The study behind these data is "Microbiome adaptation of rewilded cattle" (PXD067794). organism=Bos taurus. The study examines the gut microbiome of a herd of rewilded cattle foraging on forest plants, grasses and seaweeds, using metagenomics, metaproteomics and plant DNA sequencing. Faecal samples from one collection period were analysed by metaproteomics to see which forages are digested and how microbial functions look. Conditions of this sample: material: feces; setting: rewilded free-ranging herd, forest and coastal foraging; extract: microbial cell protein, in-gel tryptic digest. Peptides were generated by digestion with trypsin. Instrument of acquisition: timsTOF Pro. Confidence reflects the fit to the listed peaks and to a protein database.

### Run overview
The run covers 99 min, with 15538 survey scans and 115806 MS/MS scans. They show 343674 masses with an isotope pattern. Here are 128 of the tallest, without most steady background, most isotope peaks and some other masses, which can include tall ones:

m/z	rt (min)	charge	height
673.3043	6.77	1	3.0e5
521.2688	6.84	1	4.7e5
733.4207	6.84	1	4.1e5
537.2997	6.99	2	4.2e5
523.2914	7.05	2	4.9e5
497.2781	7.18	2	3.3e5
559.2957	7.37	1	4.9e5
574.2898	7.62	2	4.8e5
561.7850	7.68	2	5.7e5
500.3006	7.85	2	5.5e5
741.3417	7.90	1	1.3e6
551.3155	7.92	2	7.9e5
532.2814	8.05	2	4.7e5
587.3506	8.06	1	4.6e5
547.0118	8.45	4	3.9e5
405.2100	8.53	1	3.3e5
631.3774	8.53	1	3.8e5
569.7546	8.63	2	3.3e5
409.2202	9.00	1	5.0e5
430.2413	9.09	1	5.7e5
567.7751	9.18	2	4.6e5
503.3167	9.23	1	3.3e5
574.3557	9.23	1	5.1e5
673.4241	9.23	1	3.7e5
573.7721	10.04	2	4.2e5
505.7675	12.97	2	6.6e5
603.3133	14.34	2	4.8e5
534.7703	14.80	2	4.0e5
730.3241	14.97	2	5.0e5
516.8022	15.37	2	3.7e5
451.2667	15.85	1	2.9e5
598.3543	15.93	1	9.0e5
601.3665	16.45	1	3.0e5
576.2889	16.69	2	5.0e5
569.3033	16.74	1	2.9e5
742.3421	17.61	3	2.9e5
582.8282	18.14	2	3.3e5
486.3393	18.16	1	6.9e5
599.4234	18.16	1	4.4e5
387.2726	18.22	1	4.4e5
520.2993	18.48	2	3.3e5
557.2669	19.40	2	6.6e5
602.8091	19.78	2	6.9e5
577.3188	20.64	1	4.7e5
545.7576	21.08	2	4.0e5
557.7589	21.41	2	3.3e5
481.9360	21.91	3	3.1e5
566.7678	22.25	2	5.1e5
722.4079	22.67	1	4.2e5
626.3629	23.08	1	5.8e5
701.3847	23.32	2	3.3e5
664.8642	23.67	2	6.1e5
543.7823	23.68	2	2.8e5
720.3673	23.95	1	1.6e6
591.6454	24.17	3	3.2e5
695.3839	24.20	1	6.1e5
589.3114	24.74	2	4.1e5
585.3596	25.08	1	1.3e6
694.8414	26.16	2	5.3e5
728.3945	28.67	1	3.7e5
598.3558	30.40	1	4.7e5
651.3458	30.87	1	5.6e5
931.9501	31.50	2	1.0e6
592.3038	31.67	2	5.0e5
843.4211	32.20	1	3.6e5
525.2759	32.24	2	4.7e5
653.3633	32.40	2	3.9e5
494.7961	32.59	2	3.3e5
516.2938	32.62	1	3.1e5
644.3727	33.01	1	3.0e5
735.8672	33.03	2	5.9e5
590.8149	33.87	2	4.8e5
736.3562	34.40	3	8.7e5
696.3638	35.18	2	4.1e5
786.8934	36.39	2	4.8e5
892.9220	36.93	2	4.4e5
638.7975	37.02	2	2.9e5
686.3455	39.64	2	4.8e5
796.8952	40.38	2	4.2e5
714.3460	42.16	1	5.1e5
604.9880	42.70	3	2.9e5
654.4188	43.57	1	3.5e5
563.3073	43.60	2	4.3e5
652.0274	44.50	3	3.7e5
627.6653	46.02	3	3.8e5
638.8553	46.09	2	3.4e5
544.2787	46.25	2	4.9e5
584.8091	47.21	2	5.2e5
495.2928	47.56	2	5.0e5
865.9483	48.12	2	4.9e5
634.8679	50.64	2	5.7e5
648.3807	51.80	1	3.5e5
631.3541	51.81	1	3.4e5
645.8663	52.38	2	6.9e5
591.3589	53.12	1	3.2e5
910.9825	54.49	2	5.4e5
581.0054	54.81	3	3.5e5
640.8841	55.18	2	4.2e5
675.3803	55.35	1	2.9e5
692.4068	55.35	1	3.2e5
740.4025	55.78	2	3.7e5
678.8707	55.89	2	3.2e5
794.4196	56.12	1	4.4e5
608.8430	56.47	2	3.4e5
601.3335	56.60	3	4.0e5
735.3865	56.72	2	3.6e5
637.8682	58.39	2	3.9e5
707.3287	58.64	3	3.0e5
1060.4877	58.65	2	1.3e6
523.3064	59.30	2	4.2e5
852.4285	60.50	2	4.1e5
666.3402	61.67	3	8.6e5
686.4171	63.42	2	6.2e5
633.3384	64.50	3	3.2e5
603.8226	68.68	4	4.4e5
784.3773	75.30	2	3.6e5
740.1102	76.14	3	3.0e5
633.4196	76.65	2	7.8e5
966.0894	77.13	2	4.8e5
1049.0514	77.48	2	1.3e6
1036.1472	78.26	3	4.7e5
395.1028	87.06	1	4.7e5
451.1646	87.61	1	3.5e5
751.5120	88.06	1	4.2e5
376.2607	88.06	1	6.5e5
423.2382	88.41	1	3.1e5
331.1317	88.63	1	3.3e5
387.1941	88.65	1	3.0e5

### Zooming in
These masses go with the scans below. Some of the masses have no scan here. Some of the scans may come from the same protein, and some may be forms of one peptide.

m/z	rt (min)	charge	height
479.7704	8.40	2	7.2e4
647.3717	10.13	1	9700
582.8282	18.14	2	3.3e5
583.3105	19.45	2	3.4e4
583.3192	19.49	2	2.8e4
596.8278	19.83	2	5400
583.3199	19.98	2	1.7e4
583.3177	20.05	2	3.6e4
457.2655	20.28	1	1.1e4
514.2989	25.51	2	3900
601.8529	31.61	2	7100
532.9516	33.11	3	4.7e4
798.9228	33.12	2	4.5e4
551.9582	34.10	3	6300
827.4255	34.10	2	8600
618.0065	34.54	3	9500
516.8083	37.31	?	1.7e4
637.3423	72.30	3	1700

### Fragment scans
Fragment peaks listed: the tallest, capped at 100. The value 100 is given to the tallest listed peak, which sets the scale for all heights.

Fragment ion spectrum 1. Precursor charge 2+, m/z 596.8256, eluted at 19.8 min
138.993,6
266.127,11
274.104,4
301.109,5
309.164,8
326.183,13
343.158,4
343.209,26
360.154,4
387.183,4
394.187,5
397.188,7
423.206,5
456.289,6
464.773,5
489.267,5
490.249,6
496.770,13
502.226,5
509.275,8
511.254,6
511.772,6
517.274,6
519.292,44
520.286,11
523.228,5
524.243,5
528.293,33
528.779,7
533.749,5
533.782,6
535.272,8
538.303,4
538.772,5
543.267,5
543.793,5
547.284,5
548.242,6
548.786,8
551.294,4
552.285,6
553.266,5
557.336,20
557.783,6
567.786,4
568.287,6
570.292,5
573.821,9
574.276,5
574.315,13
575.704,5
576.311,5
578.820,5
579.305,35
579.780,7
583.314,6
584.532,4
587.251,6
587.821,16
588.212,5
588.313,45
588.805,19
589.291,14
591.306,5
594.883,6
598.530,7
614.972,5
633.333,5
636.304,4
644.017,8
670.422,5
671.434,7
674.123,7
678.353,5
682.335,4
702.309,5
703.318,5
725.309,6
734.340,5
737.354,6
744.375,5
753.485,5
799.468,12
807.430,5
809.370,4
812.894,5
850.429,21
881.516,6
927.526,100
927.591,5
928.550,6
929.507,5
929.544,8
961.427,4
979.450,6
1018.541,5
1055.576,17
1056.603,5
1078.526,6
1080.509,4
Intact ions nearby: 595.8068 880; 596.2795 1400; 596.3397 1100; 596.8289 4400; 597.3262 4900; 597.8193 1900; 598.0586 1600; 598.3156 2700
Hits:
* HQQT[Formyl]ITIPAR (confidence 90%)
From: Complement C3 (C3, Q2UVX4)
Annotated peaks: 343.209 y3, 456.289 y4, 557.336 y5, 670.422 y6, 799.468 y7, 927.526 y8, 1055.576 y9, 528.293 y9++, 266.127 b2, 394.187 b3, 523.228 b4, 636.304 b5, 737.354 b6, 850.429 b7, 1018.541 b9, 326.183 y3-NH3, 519.292 y9-H2O++, 587.821 prec-H2O++, 588.313 prec-NH3++

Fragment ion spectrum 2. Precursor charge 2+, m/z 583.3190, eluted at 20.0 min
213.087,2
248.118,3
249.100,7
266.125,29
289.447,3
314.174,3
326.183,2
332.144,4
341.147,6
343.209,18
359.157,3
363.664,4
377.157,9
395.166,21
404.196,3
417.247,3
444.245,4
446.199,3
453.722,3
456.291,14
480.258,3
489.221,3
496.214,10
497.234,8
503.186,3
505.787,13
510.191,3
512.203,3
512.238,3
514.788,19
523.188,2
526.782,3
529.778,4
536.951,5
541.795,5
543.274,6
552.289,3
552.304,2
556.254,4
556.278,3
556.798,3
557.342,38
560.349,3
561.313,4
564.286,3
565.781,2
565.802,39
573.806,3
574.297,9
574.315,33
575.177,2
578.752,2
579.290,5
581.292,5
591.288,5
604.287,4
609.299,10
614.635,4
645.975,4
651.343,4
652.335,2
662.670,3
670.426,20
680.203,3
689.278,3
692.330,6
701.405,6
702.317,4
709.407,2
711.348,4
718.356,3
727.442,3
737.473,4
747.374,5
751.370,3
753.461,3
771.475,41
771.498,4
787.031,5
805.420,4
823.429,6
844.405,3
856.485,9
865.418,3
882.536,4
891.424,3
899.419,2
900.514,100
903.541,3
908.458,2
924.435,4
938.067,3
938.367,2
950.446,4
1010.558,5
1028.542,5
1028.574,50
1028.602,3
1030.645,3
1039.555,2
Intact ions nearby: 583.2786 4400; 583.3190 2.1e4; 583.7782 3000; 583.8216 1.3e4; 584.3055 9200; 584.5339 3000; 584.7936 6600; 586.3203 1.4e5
Relative to scan 1, the neutral mass is about 27.01 Da lighter. Shared peaks include that scan's b2, y3, y4, y5 and y6. Moved by the same mass: that scan's b4 to 496.214, b5 to 609.299, b7 to 823.429, y8 to 900.514, y9 to 1028.574.
Hits:
* HQQ[Deamidated]TITIPAR (confidence 99%)
From: Complement C3 (C3, Q2UVX4)
Annotated peaks: 343.209 y3, 456.291 y4, 557.342 y5, 670.426 y6, 771.475 y7, 900.514 y8, 1028.574 y9, 514.788 y9++, 266.125 b2, 395.166 b3, 496.214 b4, 609.299 b5, 823.429 b7, 326.183 y3-NH3, 753.461 y7-H2O, 1010.558 y9-H2O, 505.787 y9-H2O++, 248.118 b2-H2O, 249.100 b2-NH3, 377.157 b3-H2O, 591.288 b5-H2O, 692.330 b6-H2O, 805.420 b7-H2O, 574.315 prec-H2O++, 341.147 internal QQ[Deamidated]T-H2O, 359.157 internal QQ[Deamidated]T

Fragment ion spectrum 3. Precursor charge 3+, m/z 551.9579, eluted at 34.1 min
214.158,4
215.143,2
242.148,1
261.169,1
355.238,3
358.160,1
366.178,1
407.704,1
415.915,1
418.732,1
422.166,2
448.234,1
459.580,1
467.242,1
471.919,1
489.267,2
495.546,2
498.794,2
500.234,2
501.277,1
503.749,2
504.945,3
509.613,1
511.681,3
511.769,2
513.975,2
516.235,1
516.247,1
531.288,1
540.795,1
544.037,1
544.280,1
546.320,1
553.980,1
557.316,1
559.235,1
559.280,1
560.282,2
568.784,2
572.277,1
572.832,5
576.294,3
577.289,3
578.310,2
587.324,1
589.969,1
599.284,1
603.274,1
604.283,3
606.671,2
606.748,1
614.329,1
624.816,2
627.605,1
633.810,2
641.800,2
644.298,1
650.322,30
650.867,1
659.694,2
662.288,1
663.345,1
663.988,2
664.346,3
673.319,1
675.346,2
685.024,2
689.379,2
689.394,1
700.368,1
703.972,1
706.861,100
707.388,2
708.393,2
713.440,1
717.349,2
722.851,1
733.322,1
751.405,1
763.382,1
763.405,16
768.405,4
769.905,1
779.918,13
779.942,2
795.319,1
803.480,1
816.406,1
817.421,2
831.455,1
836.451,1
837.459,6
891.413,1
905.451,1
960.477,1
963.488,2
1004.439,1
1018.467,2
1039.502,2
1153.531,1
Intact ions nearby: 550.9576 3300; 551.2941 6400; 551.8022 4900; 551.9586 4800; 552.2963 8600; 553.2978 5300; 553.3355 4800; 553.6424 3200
Hits:
* [Carbamidomethyl]-AILYNYREAENLK (confidence 85%)
From: Complement C3 (C3, Q2UVX4)
Annotated peaks: 511.769 y8++, 568.784 y9++, 650.322 y10++, 706.861 y11++, 763.405 y12++, 242.148 b2, 355.238 b3, 576.294 b9++, 560.282 y9-NH3++, 641.800 y10-NH3++, 614.329 b5-H2O, 467.242 b7-H2O++, 214.158 a2

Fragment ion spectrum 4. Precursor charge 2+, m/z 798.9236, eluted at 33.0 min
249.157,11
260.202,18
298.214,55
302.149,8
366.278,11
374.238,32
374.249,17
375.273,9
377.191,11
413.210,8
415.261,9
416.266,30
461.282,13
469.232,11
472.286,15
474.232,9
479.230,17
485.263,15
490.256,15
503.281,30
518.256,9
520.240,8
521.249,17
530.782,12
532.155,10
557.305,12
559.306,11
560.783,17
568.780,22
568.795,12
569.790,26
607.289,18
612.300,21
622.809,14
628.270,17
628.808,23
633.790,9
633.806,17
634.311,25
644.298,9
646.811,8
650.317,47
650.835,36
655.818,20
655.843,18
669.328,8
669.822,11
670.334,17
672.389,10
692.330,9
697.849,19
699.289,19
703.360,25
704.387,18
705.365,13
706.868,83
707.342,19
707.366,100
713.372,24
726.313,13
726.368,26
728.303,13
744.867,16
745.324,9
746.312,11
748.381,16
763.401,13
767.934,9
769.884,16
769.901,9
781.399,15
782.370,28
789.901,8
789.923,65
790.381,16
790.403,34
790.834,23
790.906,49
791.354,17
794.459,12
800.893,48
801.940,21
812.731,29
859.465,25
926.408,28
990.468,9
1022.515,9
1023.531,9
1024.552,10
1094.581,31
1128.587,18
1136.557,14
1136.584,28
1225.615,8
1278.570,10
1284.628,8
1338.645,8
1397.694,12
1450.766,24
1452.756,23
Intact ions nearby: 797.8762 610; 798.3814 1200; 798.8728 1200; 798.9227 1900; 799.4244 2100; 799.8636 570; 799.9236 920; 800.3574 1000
Compared with scan 3, the neutral mass is about 57.02 Da lighter. Recurring here: that scan's y9++, y10++, y11++ and y12++. Moved by the same mass: scan 3's b3 to 298.214.
Hits:
* AILYNYREAENLK (confidence 99%)
From: Complement C3 (C3, Q2UVX4)
Annotated peaks: 260.202 y2, 374.238 y3, 503.281 y4, 703.360 y6, 859.465 y7, 1022.515 y8, 1136.557 y9, 568.795 y9++, 650.317 y10++, 706.868 y11++, 763.401 y12++, 298.214 b3, 461.282 b4, 1023.531 b8, 1094.581 b9, 612.300 b10++, 669.328 b11++, 485.263 y4-H2O, 697.849 y11-H2O++, 557.305 b5-H2O, 789.923 prec-H2O++, 790.403 prec-NH3++, 707.366 y11++ isotope, 790.906 prec-NH3++ isotope

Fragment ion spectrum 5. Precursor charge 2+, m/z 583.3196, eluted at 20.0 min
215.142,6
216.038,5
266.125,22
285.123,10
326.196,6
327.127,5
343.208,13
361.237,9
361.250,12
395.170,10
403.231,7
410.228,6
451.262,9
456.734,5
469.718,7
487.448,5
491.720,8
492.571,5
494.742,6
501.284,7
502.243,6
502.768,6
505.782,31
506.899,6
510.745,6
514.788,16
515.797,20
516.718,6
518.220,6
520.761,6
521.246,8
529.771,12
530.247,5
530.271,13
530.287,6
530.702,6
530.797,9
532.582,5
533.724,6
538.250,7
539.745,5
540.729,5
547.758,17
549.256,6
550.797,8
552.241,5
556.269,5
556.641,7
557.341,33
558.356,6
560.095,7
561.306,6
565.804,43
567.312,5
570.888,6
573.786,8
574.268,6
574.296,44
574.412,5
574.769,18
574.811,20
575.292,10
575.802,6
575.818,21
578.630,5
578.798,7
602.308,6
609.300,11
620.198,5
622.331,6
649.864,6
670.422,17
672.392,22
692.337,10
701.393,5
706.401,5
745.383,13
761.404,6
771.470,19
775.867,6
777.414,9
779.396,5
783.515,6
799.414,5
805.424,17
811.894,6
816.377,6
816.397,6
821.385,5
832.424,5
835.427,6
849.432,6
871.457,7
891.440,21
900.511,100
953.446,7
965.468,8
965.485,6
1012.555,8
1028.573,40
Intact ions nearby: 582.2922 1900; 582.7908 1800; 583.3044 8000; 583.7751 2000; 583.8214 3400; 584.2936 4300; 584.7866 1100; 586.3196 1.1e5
The same precursor as scan 2 and at about the same time. The peaks in common include that scan's b5, y3, y5, y6, y7, y8, y9 and y9++.
Hits:
* HQQ[Deamidated]TITIPAR (confidence 99%)
From: Complement C3 (C3, Q2UVX4)
Annotated peaks: 343.208 y3, 557.341 y5, 670.422 y6, 771.470 y7, 900.511 y8, 1028.573 y9, 514.788 y9++, 266.125 b2, 395.170 b3, 609.300 b5, 505.782 y9-H2O++, 692.337 b6-H2O, 805.424 b7-H2O, 574.811 prec-NH3++

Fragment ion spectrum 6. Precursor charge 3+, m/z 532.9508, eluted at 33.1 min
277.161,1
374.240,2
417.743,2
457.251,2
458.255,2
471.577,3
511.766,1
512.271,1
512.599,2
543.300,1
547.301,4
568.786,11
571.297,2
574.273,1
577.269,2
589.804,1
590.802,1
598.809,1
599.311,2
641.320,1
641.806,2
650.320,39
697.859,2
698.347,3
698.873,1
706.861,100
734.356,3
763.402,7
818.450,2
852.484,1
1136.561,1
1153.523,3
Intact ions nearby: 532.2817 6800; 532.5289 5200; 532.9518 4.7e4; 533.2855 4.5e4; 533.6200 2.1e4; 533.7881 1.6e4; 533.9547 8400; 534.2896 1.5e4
The same neutral mass as scan 4, in a different charge state and at about the same time. Recurring here: scan 4's y3, y9, y9++, y10++, y11++ and y12++.
Hits:
* AILYNYREAENLK (confidence 99%)
From: Complement C3 (C3, Q2UVX4)
Annotated peaks: 374.240 y3, 511.766 y8++, 1136.561 y9, 568.786 y9++, 650.320 y10++, 706.861 y11++, 471.577 y11+++, 763.402 y12++, 512.271 b8++, 641.320 y10-H2O++, 641.806 y10-NH3++, 697.859 y11-H2O++, 698.347 y11-NH3++
Probably mixed in: RGHLFLQTDQPVYNPGQR, 4+, precursor 532.28. Ions: 457.251 y4, 571.297 y5, 734.356 y6, 852.484 b7

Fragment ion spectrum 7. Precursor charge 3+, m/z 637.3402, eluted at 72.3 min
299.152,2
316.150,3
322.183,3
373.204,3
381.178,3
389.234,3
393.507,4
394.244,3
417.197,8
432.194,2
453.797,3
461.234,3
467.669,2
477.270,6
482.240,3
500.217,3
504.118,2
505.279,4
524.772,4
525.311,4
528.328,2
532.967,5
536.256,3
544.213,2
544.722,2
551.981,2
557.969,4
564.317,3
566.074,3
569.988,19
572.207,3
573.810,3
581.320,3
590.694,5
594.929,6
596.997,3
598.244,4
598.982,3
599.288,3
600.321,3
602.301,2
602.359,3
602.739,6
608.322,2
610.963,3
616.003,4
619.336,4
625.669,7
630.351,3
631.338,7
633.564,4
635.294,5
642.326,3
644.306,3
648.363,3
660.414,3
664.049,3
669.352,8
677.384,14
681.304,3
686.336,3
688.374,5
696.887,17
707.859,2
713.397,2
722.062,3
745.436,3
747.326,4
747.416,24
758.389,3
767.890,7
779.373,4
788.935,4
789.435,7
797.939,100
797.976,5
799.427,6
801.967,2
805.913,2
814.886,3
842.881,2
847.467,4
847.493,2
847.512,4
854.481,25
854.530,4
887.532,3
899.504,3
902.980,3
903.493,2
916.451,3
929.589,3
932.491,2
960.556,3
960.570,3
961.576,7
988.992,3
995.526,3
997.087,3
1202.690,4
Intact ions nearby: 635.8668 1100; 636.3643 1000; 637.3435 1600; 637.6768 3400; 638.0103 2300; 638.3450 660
Hits:
* DSITTW[Trp->Kynurenin]EILAVSLSDKK (confidence 90%)
From: Complement C3 (C3, Q2UVX4)
Annotated peaks: 477.270 y4, 677.384 y6, 847.493 y8, 960.570 y9, 1202.690 y11, 696.887 y12++, 747.416 y13++, 797.939 y14++, 854.481 y15++, 569.988 y15+++, 316.150 b3, 417.197 b4, 373.204 y3-NH3, 528.328 y10-H2O++, 688.374 y12-NH3++, 788.935 y14-H2O++, 789.435 y14-NH3++, 631.338 prec-H2O+++

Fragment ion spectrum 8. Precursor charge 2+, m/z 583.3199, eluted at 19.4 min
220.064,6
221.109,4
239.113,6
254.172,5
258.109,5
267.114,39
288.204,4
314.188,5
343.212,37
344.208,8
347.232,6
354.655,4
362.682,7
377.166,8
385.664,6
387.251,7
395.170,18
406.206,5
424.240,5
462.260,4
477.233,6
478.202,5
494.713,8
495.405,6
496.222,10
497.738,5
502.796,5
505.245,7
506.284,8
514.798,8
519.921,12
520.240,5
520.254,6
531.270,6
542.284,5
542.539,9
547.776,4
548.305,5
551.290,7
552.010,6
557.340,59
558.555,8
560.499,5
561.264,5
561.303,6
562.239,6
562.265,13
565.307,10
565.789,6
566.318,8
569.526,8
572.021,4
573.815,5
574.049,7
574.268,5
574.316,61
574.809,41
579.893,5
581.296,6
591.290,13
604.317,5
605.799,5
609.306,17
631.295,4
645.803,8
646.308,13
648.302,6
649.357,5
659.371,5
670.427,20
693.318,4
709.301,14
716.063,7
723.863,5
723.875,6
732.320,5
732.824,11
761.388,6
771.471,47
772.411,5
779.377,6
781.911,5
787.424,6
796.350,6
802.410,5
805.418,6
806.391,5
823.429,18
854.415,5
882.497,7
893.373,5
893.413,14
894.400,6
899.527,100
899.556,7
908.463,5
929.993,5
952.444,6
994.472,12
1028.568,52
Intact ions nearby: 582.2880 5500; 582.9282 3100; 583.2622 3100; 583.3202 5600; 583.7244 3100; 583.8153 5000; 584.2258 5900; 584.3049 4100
The same precursor as scan 5. A modification may sit on another residue here, which would move the fragments between the two sites. Recurring here: that scan's b3, b5, y3, y5, y6, y7, y9 and y9++.
Hits:
* HQ[Deamidated]QTITIPAR (confidence 99%)
From: Complement C3 (C3, Q2UVX4)
Annotated peaks: 343.212 y3, 557.340 y5, 670.427 y6, 771.471 y7, 899.527 y8, 1028.568 y9, 514.798 y9++, 395.170 b3, 496.222 b4, 609.306 b5, 823.429 b7, 882.497 y8-NH3, 506.284 y9-NH3++, 478.202 b4-H2O, 591.290 b5-H2O, 693.318 b6-NH3, 805.418 b7-H2O, 806.391 b7-NH3, 239.113 a2, 574.316 prec-H2O++, 574.809 prec-NH3++, 258.109 internal Q[Deamidated]Q

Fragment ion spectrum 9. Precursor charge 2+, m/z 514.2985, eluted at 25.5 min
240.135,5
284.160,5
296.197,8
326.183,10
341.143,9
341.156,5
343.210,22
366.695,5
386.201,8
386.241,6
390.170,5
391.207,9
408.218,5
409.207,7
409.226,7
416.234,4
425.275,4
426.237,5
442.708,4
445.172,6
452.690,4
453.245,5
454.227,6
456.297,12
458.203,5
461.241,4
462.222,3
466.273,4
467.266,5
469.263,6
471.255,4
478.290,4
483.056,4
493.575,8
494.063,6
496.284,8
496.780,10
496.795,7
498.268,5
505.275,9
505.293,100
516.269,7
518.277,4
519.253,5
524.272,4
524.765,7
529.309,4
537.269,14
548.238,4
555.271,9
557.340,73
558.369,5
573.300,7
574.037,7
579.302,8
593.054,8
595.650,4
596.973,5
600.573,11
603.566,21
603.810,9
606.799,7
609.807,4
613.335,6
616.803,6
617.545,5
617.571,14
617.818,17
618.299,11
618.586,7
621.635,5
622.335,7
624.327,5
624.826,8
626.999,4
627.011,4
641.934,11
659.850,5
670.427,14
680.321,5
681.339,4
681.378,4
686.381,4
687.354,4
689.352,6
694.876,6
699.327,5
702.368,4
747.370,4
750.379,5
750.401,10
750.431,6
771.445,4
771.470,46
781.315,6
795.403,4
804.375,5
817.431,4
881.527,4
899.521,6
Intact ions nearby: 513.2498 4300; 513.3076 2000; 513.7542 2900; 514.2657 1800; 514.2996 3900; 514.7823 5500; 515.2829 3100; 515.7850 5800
Relative to scan 2, the neutral mass is about 138.04 Da lighter. Shared peaks include that scan's y3, y4, y5, y6 and y7. Shifted by that mass: that scan's b5 to 471.255 (b4 here).
Hits:
* QQTITIPAR (confidence 99%)
From: Complement C3 (C3, Q2UVX4)
Annotated peaks: 343.210 y3, 456.297 y4, 557.340 y5, 670.427 y6, 771.470 y7, 386.241 y7++, 899.521 y8, 471.255 b4, 326.183 y3-NH3, 881.527 y8-H2O, 341.143 b3-NH3, 453.245 b4-H2O, 454.227 b4-NH3, 555.271 b5-NH3, 505.293 prec-H2O++, 425.275 internal ITIP

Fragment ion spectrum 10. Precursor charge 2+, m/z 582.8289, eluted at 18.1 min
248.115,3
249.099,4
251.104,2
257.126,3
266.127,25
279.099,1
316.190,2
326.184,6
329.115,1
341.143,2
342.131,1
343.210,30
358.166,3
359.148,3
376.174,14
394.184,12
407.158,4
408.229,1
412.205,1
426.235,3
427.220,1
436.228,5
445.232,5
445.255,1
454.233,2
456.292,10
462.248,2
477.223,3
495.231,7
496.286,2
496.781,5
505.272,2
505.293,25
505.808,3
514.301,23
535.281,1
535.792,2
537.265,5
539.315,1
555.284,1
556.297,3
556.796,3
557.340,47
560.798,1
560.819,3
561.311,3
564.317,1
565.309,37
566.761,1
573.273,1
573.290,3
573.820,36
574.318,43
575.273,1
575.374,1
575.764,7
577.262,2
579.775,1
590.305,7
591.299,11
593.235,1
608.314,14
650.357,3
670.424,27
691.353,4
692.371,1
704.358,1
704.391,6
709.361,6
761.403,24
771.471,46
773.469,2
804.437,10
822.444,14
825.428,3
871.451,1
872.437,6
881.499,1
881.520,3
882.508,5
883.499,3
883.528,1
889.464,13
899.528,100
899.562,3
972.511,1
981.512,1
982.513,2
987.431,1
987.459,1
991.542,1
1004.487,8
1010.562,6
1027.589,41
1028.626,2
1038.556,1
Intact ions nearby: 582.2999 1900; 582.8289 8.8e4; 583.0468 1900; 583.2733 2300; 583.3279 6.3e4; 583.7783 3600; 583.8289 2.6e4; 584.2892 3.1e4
Relative to scan 2, the neutral mass is about 0.98 Da lighter. The peaks in common include that scan's b2, y3, y4, y5, y6 and y7. Moved by the same mass: that scan's b3 to 394.184, b4 to 495.231, b5 to 608.314, b7 to 822.444, y8 to 899.528.
Hits:
* HQQTITIPAR (confidence 99%)
From: Complement C3 (C3, Q2UVX4)
Annotated peaks: 343.210 y3, 456.292 y4, 557.340 y5, 670.424 y6, 771.471 y7, 899.528 y8, 1027.589 y9, 514.301 y9++, 266.127 b2, 394.184 b3, 495.231 b4, 608.314 b5, 709.361 b6, 822.444 b7, 326.184 y3-NH3, 881.520 y8-H2O, 882.508 y8-NH3, 1010.562 y9-NH3, 505.293 y9-H2O++, 248.115 b2-H2O, 249.099 b2-NH3, 376.174 b3-H2O, 477.223 b4-H2O, 590.305 b5-H2O, 691.353 b6-H2O, 804.437 b7-H2O, 573.820 prec-H2O++, 574.318 prec-NH3++, 257.126 internal QQ

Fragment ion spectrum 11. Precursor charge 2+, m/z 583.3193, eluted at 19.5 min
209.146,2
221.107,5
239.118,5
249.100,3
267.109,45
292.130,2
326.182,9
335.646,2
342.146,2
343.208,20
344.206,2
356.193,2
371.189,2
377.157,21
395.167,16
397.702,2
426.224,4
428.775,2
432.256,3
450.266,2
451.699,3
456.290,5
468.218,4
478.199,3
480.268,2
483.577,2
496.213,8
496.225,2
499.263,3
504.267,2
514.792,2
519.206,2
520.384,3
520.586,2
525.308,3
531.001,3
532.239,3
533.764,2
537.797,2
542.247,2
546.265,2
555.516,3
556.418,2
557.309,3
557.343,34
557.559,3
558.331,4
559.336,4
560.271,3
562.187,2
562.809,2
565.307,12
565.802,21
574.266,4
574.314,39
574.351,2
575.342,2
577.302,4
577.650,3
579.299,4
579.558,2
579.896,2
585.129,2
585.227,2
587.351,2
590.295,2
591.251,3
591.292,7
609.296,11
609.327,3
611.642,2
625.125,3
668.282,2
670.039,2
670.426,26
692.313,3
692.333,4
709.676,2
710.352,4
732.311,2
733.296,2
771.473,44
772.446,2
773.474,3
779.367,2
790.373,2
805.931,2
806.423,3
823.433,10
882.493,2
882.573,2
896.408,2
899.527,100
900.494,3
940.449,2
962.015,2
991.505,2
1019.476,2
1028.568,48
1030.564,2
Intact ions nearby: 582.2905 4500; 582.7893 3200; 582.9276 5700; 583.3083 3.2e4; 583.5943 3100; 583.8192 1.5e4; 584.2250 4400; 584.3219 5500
Same precursor as scan 2. A modification may sit on another residue here, which would move the fragments between the two sites. Shared peaks include that scan's b7, y3, y4, y5, y6, y7, y9 and y9++.
Hits:
* HQ[Deamidated]QTITIPAR (confidence 99%)
From: Complement C3 (C3, Q2UVX4)
Annotated peaks: 343.208 y3, 456.290 y4, 557.343 y5, 670.426 y6, 771.473 y7, 899.527 y8, 450.266 y8++, 1028.568 y9, 514.792 y9++, 267.109 b2, 395.167 b3, 496.213 b4, 609.296 b5, 710.352 b6, 823.433 b7, 991.505 b9, 326.182 y3-NH3, 882.493 y8-NH3, 249.100 b2-H2O, 377.157 b3-H2O, 478.199 b4-H2O, 591.292 b5-H2O, 692.333 b6-H2O, 239.118 a2, 468.218 a4, 574.314 prec-H2O++

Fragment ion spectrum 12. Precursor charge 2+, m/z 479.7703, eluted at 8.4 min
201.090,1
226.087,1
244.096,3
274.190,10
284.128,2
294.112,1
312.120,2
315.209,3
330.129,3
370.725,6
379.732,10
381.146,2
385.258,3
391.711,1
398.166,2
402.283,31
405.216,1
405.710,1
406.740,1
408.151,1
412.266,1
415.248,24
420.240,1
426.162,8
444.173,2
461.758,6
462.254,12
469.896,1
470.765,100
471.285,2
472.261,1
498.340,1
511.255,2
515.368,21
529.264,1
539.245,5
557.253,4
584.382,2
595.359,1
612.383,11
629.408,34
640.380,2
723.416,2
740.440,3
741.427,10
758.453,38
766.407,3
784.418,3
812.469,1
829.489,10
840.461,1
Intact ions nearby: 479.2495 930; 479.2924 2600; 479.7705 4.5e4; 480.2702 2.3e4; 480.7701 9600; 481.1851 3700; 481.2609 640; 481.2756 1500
Hits:
* EAENLKVR (confidence 99%)
From: Complement C3 (C3, Q2UVX4)
Annotated peaks: 274.190 y2, 402.283 y3, 515.368 y4, 629.408 y5, 315.209 y5++, 758.453 y6, 379.732 y6++, 829.489 y7, 415.248 y7++, 201.090 b2, 330.129 b3, 444.173 b4, 557.253 b5, 784.418 b7, 385.258 y3-NH3, 498.340 y4-NH3, 612.383 y5-NH3, 740.440 y6-H2O, 741.427 y6-NH3, 370.725 y6-H2O++, 812.469 y7-NH3, 406.740 y7-NH3++, 312.120 b3-H2O, 426.162 b4-H2O, 539.245 b5-H2O, 766.407 b7-H2O, 529.264 a5, 470.765 prec-H2O++

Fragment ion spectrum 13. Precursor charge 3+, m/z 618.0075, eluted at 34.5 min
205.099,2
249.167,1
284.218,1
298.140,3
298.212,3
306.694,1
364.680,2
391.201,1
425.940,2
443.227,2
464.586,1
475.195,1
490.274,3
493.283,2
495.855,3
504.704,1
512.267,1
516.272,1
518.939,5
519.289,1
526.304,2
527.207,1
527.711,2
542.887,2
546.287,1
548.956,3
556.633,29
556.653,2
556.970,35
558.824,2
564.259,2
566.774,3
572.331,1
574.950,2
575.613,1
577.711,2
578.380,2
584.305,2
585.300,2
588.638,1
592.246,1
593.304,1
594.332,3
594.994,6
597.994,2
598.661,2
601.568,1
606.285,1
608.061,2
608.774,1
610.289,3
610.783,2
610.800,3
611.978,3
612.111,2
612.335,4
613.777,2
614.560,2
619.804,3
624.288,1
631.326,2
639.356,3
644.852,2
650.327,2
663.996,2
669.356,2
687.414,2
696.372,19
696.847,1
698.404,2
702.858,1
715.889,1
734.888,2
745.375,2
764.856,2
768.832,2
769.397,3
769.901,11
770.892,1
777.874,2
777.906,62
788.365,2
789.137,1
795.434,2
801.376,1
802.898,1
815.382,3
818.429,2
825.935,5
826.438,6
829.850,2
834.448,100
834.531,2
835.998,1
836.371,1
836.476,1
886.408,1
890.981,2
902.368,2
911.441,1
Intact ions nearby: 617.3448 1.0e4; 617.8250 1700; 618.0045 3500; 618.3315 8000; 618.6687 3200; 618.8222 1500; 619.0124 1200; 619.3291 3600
Compared with scan 4, the neutral mass is about 255.17 Da heavier. The peaks in common include scan 4's b3. Shifted by that mass, divided by the ion's charge: scan 4's y9++ to 696.372 (y11++ here), y10++ to 777.906 (y12++ here), y11++ to 834.448 (y13++ here), y12++ to 890.981 (y14++ here).
Hits:
* AILYNYREAENLKVR (confidence 90%)
From: Complement C3 (C3, Q2UVX4)
Annotated peaks: 639.356 y10++, 696.372 y11++, 777.906 y12++, 518.939 y12+++, 834.448 y13++, 556.633 y13+++, 890.981 y14++, 594.332 y14+++, 298.212 b3, 512.267 b8++, 306.694 y5-NH3++, 769.397 y12-NH3++, 825.935 y13-NH3++, 612.335 prec-NH3+++, 391.201 internal LYN, 556.970 y13+++ isotope, 826.438 y13-NH3++ isotope

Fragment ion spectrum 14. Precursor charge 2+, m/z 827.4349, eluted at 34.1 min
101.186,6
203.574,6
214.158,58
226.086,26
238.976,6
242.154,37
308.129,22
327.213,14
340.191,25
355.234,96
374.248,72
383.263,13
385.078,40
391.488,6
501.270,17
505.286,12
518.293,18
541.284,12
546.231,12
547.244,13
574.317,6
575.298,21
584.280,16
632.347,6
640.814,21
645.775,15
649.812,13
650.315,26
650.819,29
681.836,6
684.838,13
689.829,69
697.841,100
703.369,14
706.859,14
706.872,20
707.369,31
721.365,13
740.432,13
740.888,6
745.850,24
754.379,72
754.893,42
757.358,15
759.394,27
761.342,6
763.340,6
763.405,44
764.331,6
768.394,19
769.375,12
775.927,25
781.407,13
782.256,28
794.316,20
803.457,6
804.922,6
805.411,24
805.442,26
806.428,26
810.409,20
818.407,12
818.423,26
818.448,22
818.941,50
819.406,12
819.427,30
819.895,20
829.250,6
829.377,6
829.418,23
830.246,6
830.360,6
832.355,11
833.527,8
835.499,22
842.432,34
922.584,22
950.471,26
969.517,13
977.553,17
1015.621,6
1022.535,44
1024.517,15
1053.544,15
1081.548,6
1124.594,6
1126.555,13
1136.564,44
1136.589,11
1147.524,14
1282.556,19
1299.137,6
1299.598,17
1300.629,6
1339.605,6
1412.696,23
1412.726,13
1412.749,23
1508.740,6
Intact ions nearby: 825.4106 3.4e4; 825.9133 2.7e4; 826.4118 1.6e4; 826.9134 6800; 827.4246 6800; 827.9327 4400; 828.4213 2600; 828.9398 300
Same neutral mass as scan 3, in a different charge state and at about the same time. The peaks in common include that scan's b2, b3, y10++, y11++ and y12++.
Hits:
* [Carbamidomethyl]-AILYNYREAENLK (confidence 90%)
From: Complement C3 (C3, Q2UVX4)
Annotated peaks: 574.317 y5, 703.369 y6, 1022.535 y8, 1136.564 y9, 650.315 y10++, 1412.726 y11, 706.859 y11++, 763.405 y12++, 242.154 b2, 355.234 b3, 518.293 b4, 632.347 b5, 640.814 b10++, 697.841 b11++, 754.379 b12++, 842.432 y7-NH3, 754.893 y12-NH3++, 214.158 a2, 818.423 prec-H2O++, 650.819 y10++ isotope

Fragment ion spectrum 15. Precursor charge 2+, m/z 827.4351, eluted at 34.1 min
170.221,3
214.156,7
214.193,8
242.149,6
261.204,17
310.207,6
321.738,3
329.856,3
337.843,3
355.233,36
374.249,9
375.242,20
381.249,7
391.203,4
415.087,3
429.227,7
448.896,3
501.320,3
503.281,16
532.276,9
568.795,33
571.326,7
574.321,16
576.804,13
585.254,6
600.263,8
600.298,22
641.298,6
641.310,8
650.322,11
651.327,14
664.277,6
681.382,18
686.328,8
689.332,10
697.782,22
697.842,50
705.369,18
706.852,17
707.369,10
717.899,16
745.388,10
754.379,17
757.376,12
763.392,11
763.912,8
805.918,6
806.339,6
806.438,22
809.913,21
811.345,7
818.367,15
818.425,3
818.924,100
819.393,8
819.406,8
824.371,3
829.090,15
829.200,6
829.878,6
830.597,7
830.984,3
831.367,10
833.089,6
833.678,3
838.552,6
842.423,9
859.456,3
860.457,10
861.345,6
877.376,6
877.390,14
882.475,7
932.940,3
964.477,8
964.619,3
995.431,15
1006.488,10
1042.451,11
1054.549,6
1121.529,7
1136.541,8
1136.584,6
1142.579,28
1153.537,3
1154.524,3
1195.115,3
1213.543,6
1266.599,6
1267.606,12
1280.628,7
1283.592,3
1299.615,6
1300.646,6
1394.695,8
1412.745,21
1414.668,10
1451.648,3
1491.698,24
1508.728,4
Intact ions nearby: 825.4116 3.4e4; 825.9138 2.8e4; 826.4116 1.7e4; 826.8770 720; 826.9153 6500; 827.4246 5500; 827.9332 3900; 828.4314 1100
Same precursor as scan 14 and at about the same time. Recurring here: that scan's b11++, b12++, y5, y9, y10++, y11, y11++ and y12++.
Hits:
* [Carbamidomethyl]-AILYNYREAENLK (confidence 90%)
From: Complement C3 (C3, Q2UVX4)
Annotated peaks: 503.281 y4, 574.321 y5, 859.456 y7, 1136.584 y9, 568.795 y9++, 1299.615 y10, 650.322 y10++, 1412.745 y11, 706.852 y11++, 763.392 y12++, 242.149 b2, 355.233 b3, 1280.628 b10, 1394.695 b11, 697.842 b11++, 754.379 b12++, 686.328 y6-NH3, 842.423 y7-NH3, 641.310 y10-H2O++, 689.332 b11-NH3++, 745.388 b12-H2O++, 214.156 a2, 818.425 prec-H2O++, 818.924 prec-NH3++

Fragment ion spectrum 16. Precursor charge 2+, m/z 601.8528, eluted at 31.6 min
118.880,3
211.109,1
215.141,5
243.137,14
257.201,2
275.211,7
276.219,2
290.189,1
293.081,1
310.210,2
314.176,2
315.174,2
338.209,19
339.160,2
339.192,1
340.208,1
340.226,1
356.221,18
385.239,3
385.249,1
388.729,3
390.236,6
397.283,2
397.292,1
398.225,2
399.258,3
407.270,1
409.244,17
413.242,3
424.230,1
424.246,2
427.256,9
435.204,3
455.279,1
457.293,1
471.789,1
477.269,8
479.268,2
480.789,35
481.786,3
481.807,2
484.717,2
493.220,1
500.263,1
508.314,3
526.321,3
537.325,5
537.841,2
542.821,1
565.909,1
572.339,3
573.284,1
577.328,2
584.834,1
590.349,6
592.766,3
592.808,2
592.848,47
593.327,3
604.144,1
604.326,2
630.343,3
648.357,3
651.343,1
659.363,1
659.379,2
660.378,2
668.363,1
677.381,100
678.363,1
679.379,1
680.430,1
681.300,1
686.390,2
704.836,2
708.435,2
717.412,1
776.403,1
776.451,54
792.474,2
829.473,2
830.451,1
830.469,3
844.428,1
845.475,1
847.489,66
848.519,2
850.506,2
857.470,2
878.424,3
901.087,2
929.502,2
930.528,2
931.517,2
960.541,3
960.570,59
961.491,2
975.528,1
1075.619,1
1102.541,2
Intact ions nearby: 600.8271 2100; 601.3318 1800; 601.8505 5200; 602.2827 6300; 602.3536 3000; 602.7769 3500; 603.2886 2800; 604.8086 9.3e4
Against scan 7, the neutral mass is about 707.31 Da lighter. Shared peaks include that scan's y4, y6, y8 and y9.
Hits:
* EILAVSLSDKK (confidence 99%)
From: Complement C3 (C3, Q2UVX4)
Annotated peaks: 275.211 y2, 390.236 y3, 477.269 y4, 590.349 y5, 677.381 y6, 339.192 y6++, 776.451 y7, 388.729 y7++, 847.489 y8, 424.246 y8++, 960.570 y9, 480.789 y9++, 537.325 y10++, 243.137 b2, 356.221 b3, 427.256 b4, 526.321 b5, 572.339 y5-H2O, 659.379 y6-H2O, 829.473 y8-H2O, 830.469 y8-NH3, 471.789 y9-H2O++, 338.209 b3-H2O, 409.244 b4-H2O, 508.314 b5-H2O, 708.435 b7-H2O, 215.141 a2, 399.258 a4, 592.848 prec-H2O++, 397.283 internal ILAV

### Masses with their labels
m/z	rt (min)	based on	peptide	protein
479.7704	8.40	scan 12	EAENLKVR	C3
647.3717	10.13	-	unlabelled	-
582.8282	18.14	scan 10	HQQTITIPAR	C3
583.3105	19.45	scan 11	HQ[Deamidated]QTITIPAR	C3
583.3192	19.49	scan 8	HQ[Deamidated]QTITIPAR	C3
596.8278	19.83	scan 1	HQQT[Formyl]ITIPAR	C3
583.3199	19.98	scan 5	HQQ[Deamidated]TITIPAR	C3
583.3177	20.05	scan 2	HQQ[Deamidated]TITIPAR	C3
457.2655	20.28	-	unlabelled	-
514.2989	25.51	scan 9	QQTITIPAR	C3
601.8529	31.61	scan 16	EILAVSLSDKK	C3
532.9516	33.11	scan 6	AILYNYREAENLK	C3
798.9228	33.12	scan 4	AILYNYREAENLK	C3
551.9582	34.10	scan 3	[Carbamidomethyl]-AILYNYREAENLK	C3
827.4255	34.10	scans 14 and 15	[Carbamidomethyl]-AILYNYREAENLK	C3
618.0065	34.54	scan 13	AILYNYREAENLKVR	C3
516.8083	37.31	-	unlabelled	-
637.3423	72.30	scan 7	DSITTW[Trp->Kynurenin]EILAVSLSDKK	C3

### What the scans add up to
- Scans 1, 2, 3, 4, 5, 6, 7, 8, 9, 10, 11, 12, 13, 14, 15 and 16: 7 peptides of Complement C3 (C3, Q2UVX4). These scans cover residues 796-812, 848-862 and 881-890 of its 1661 residues.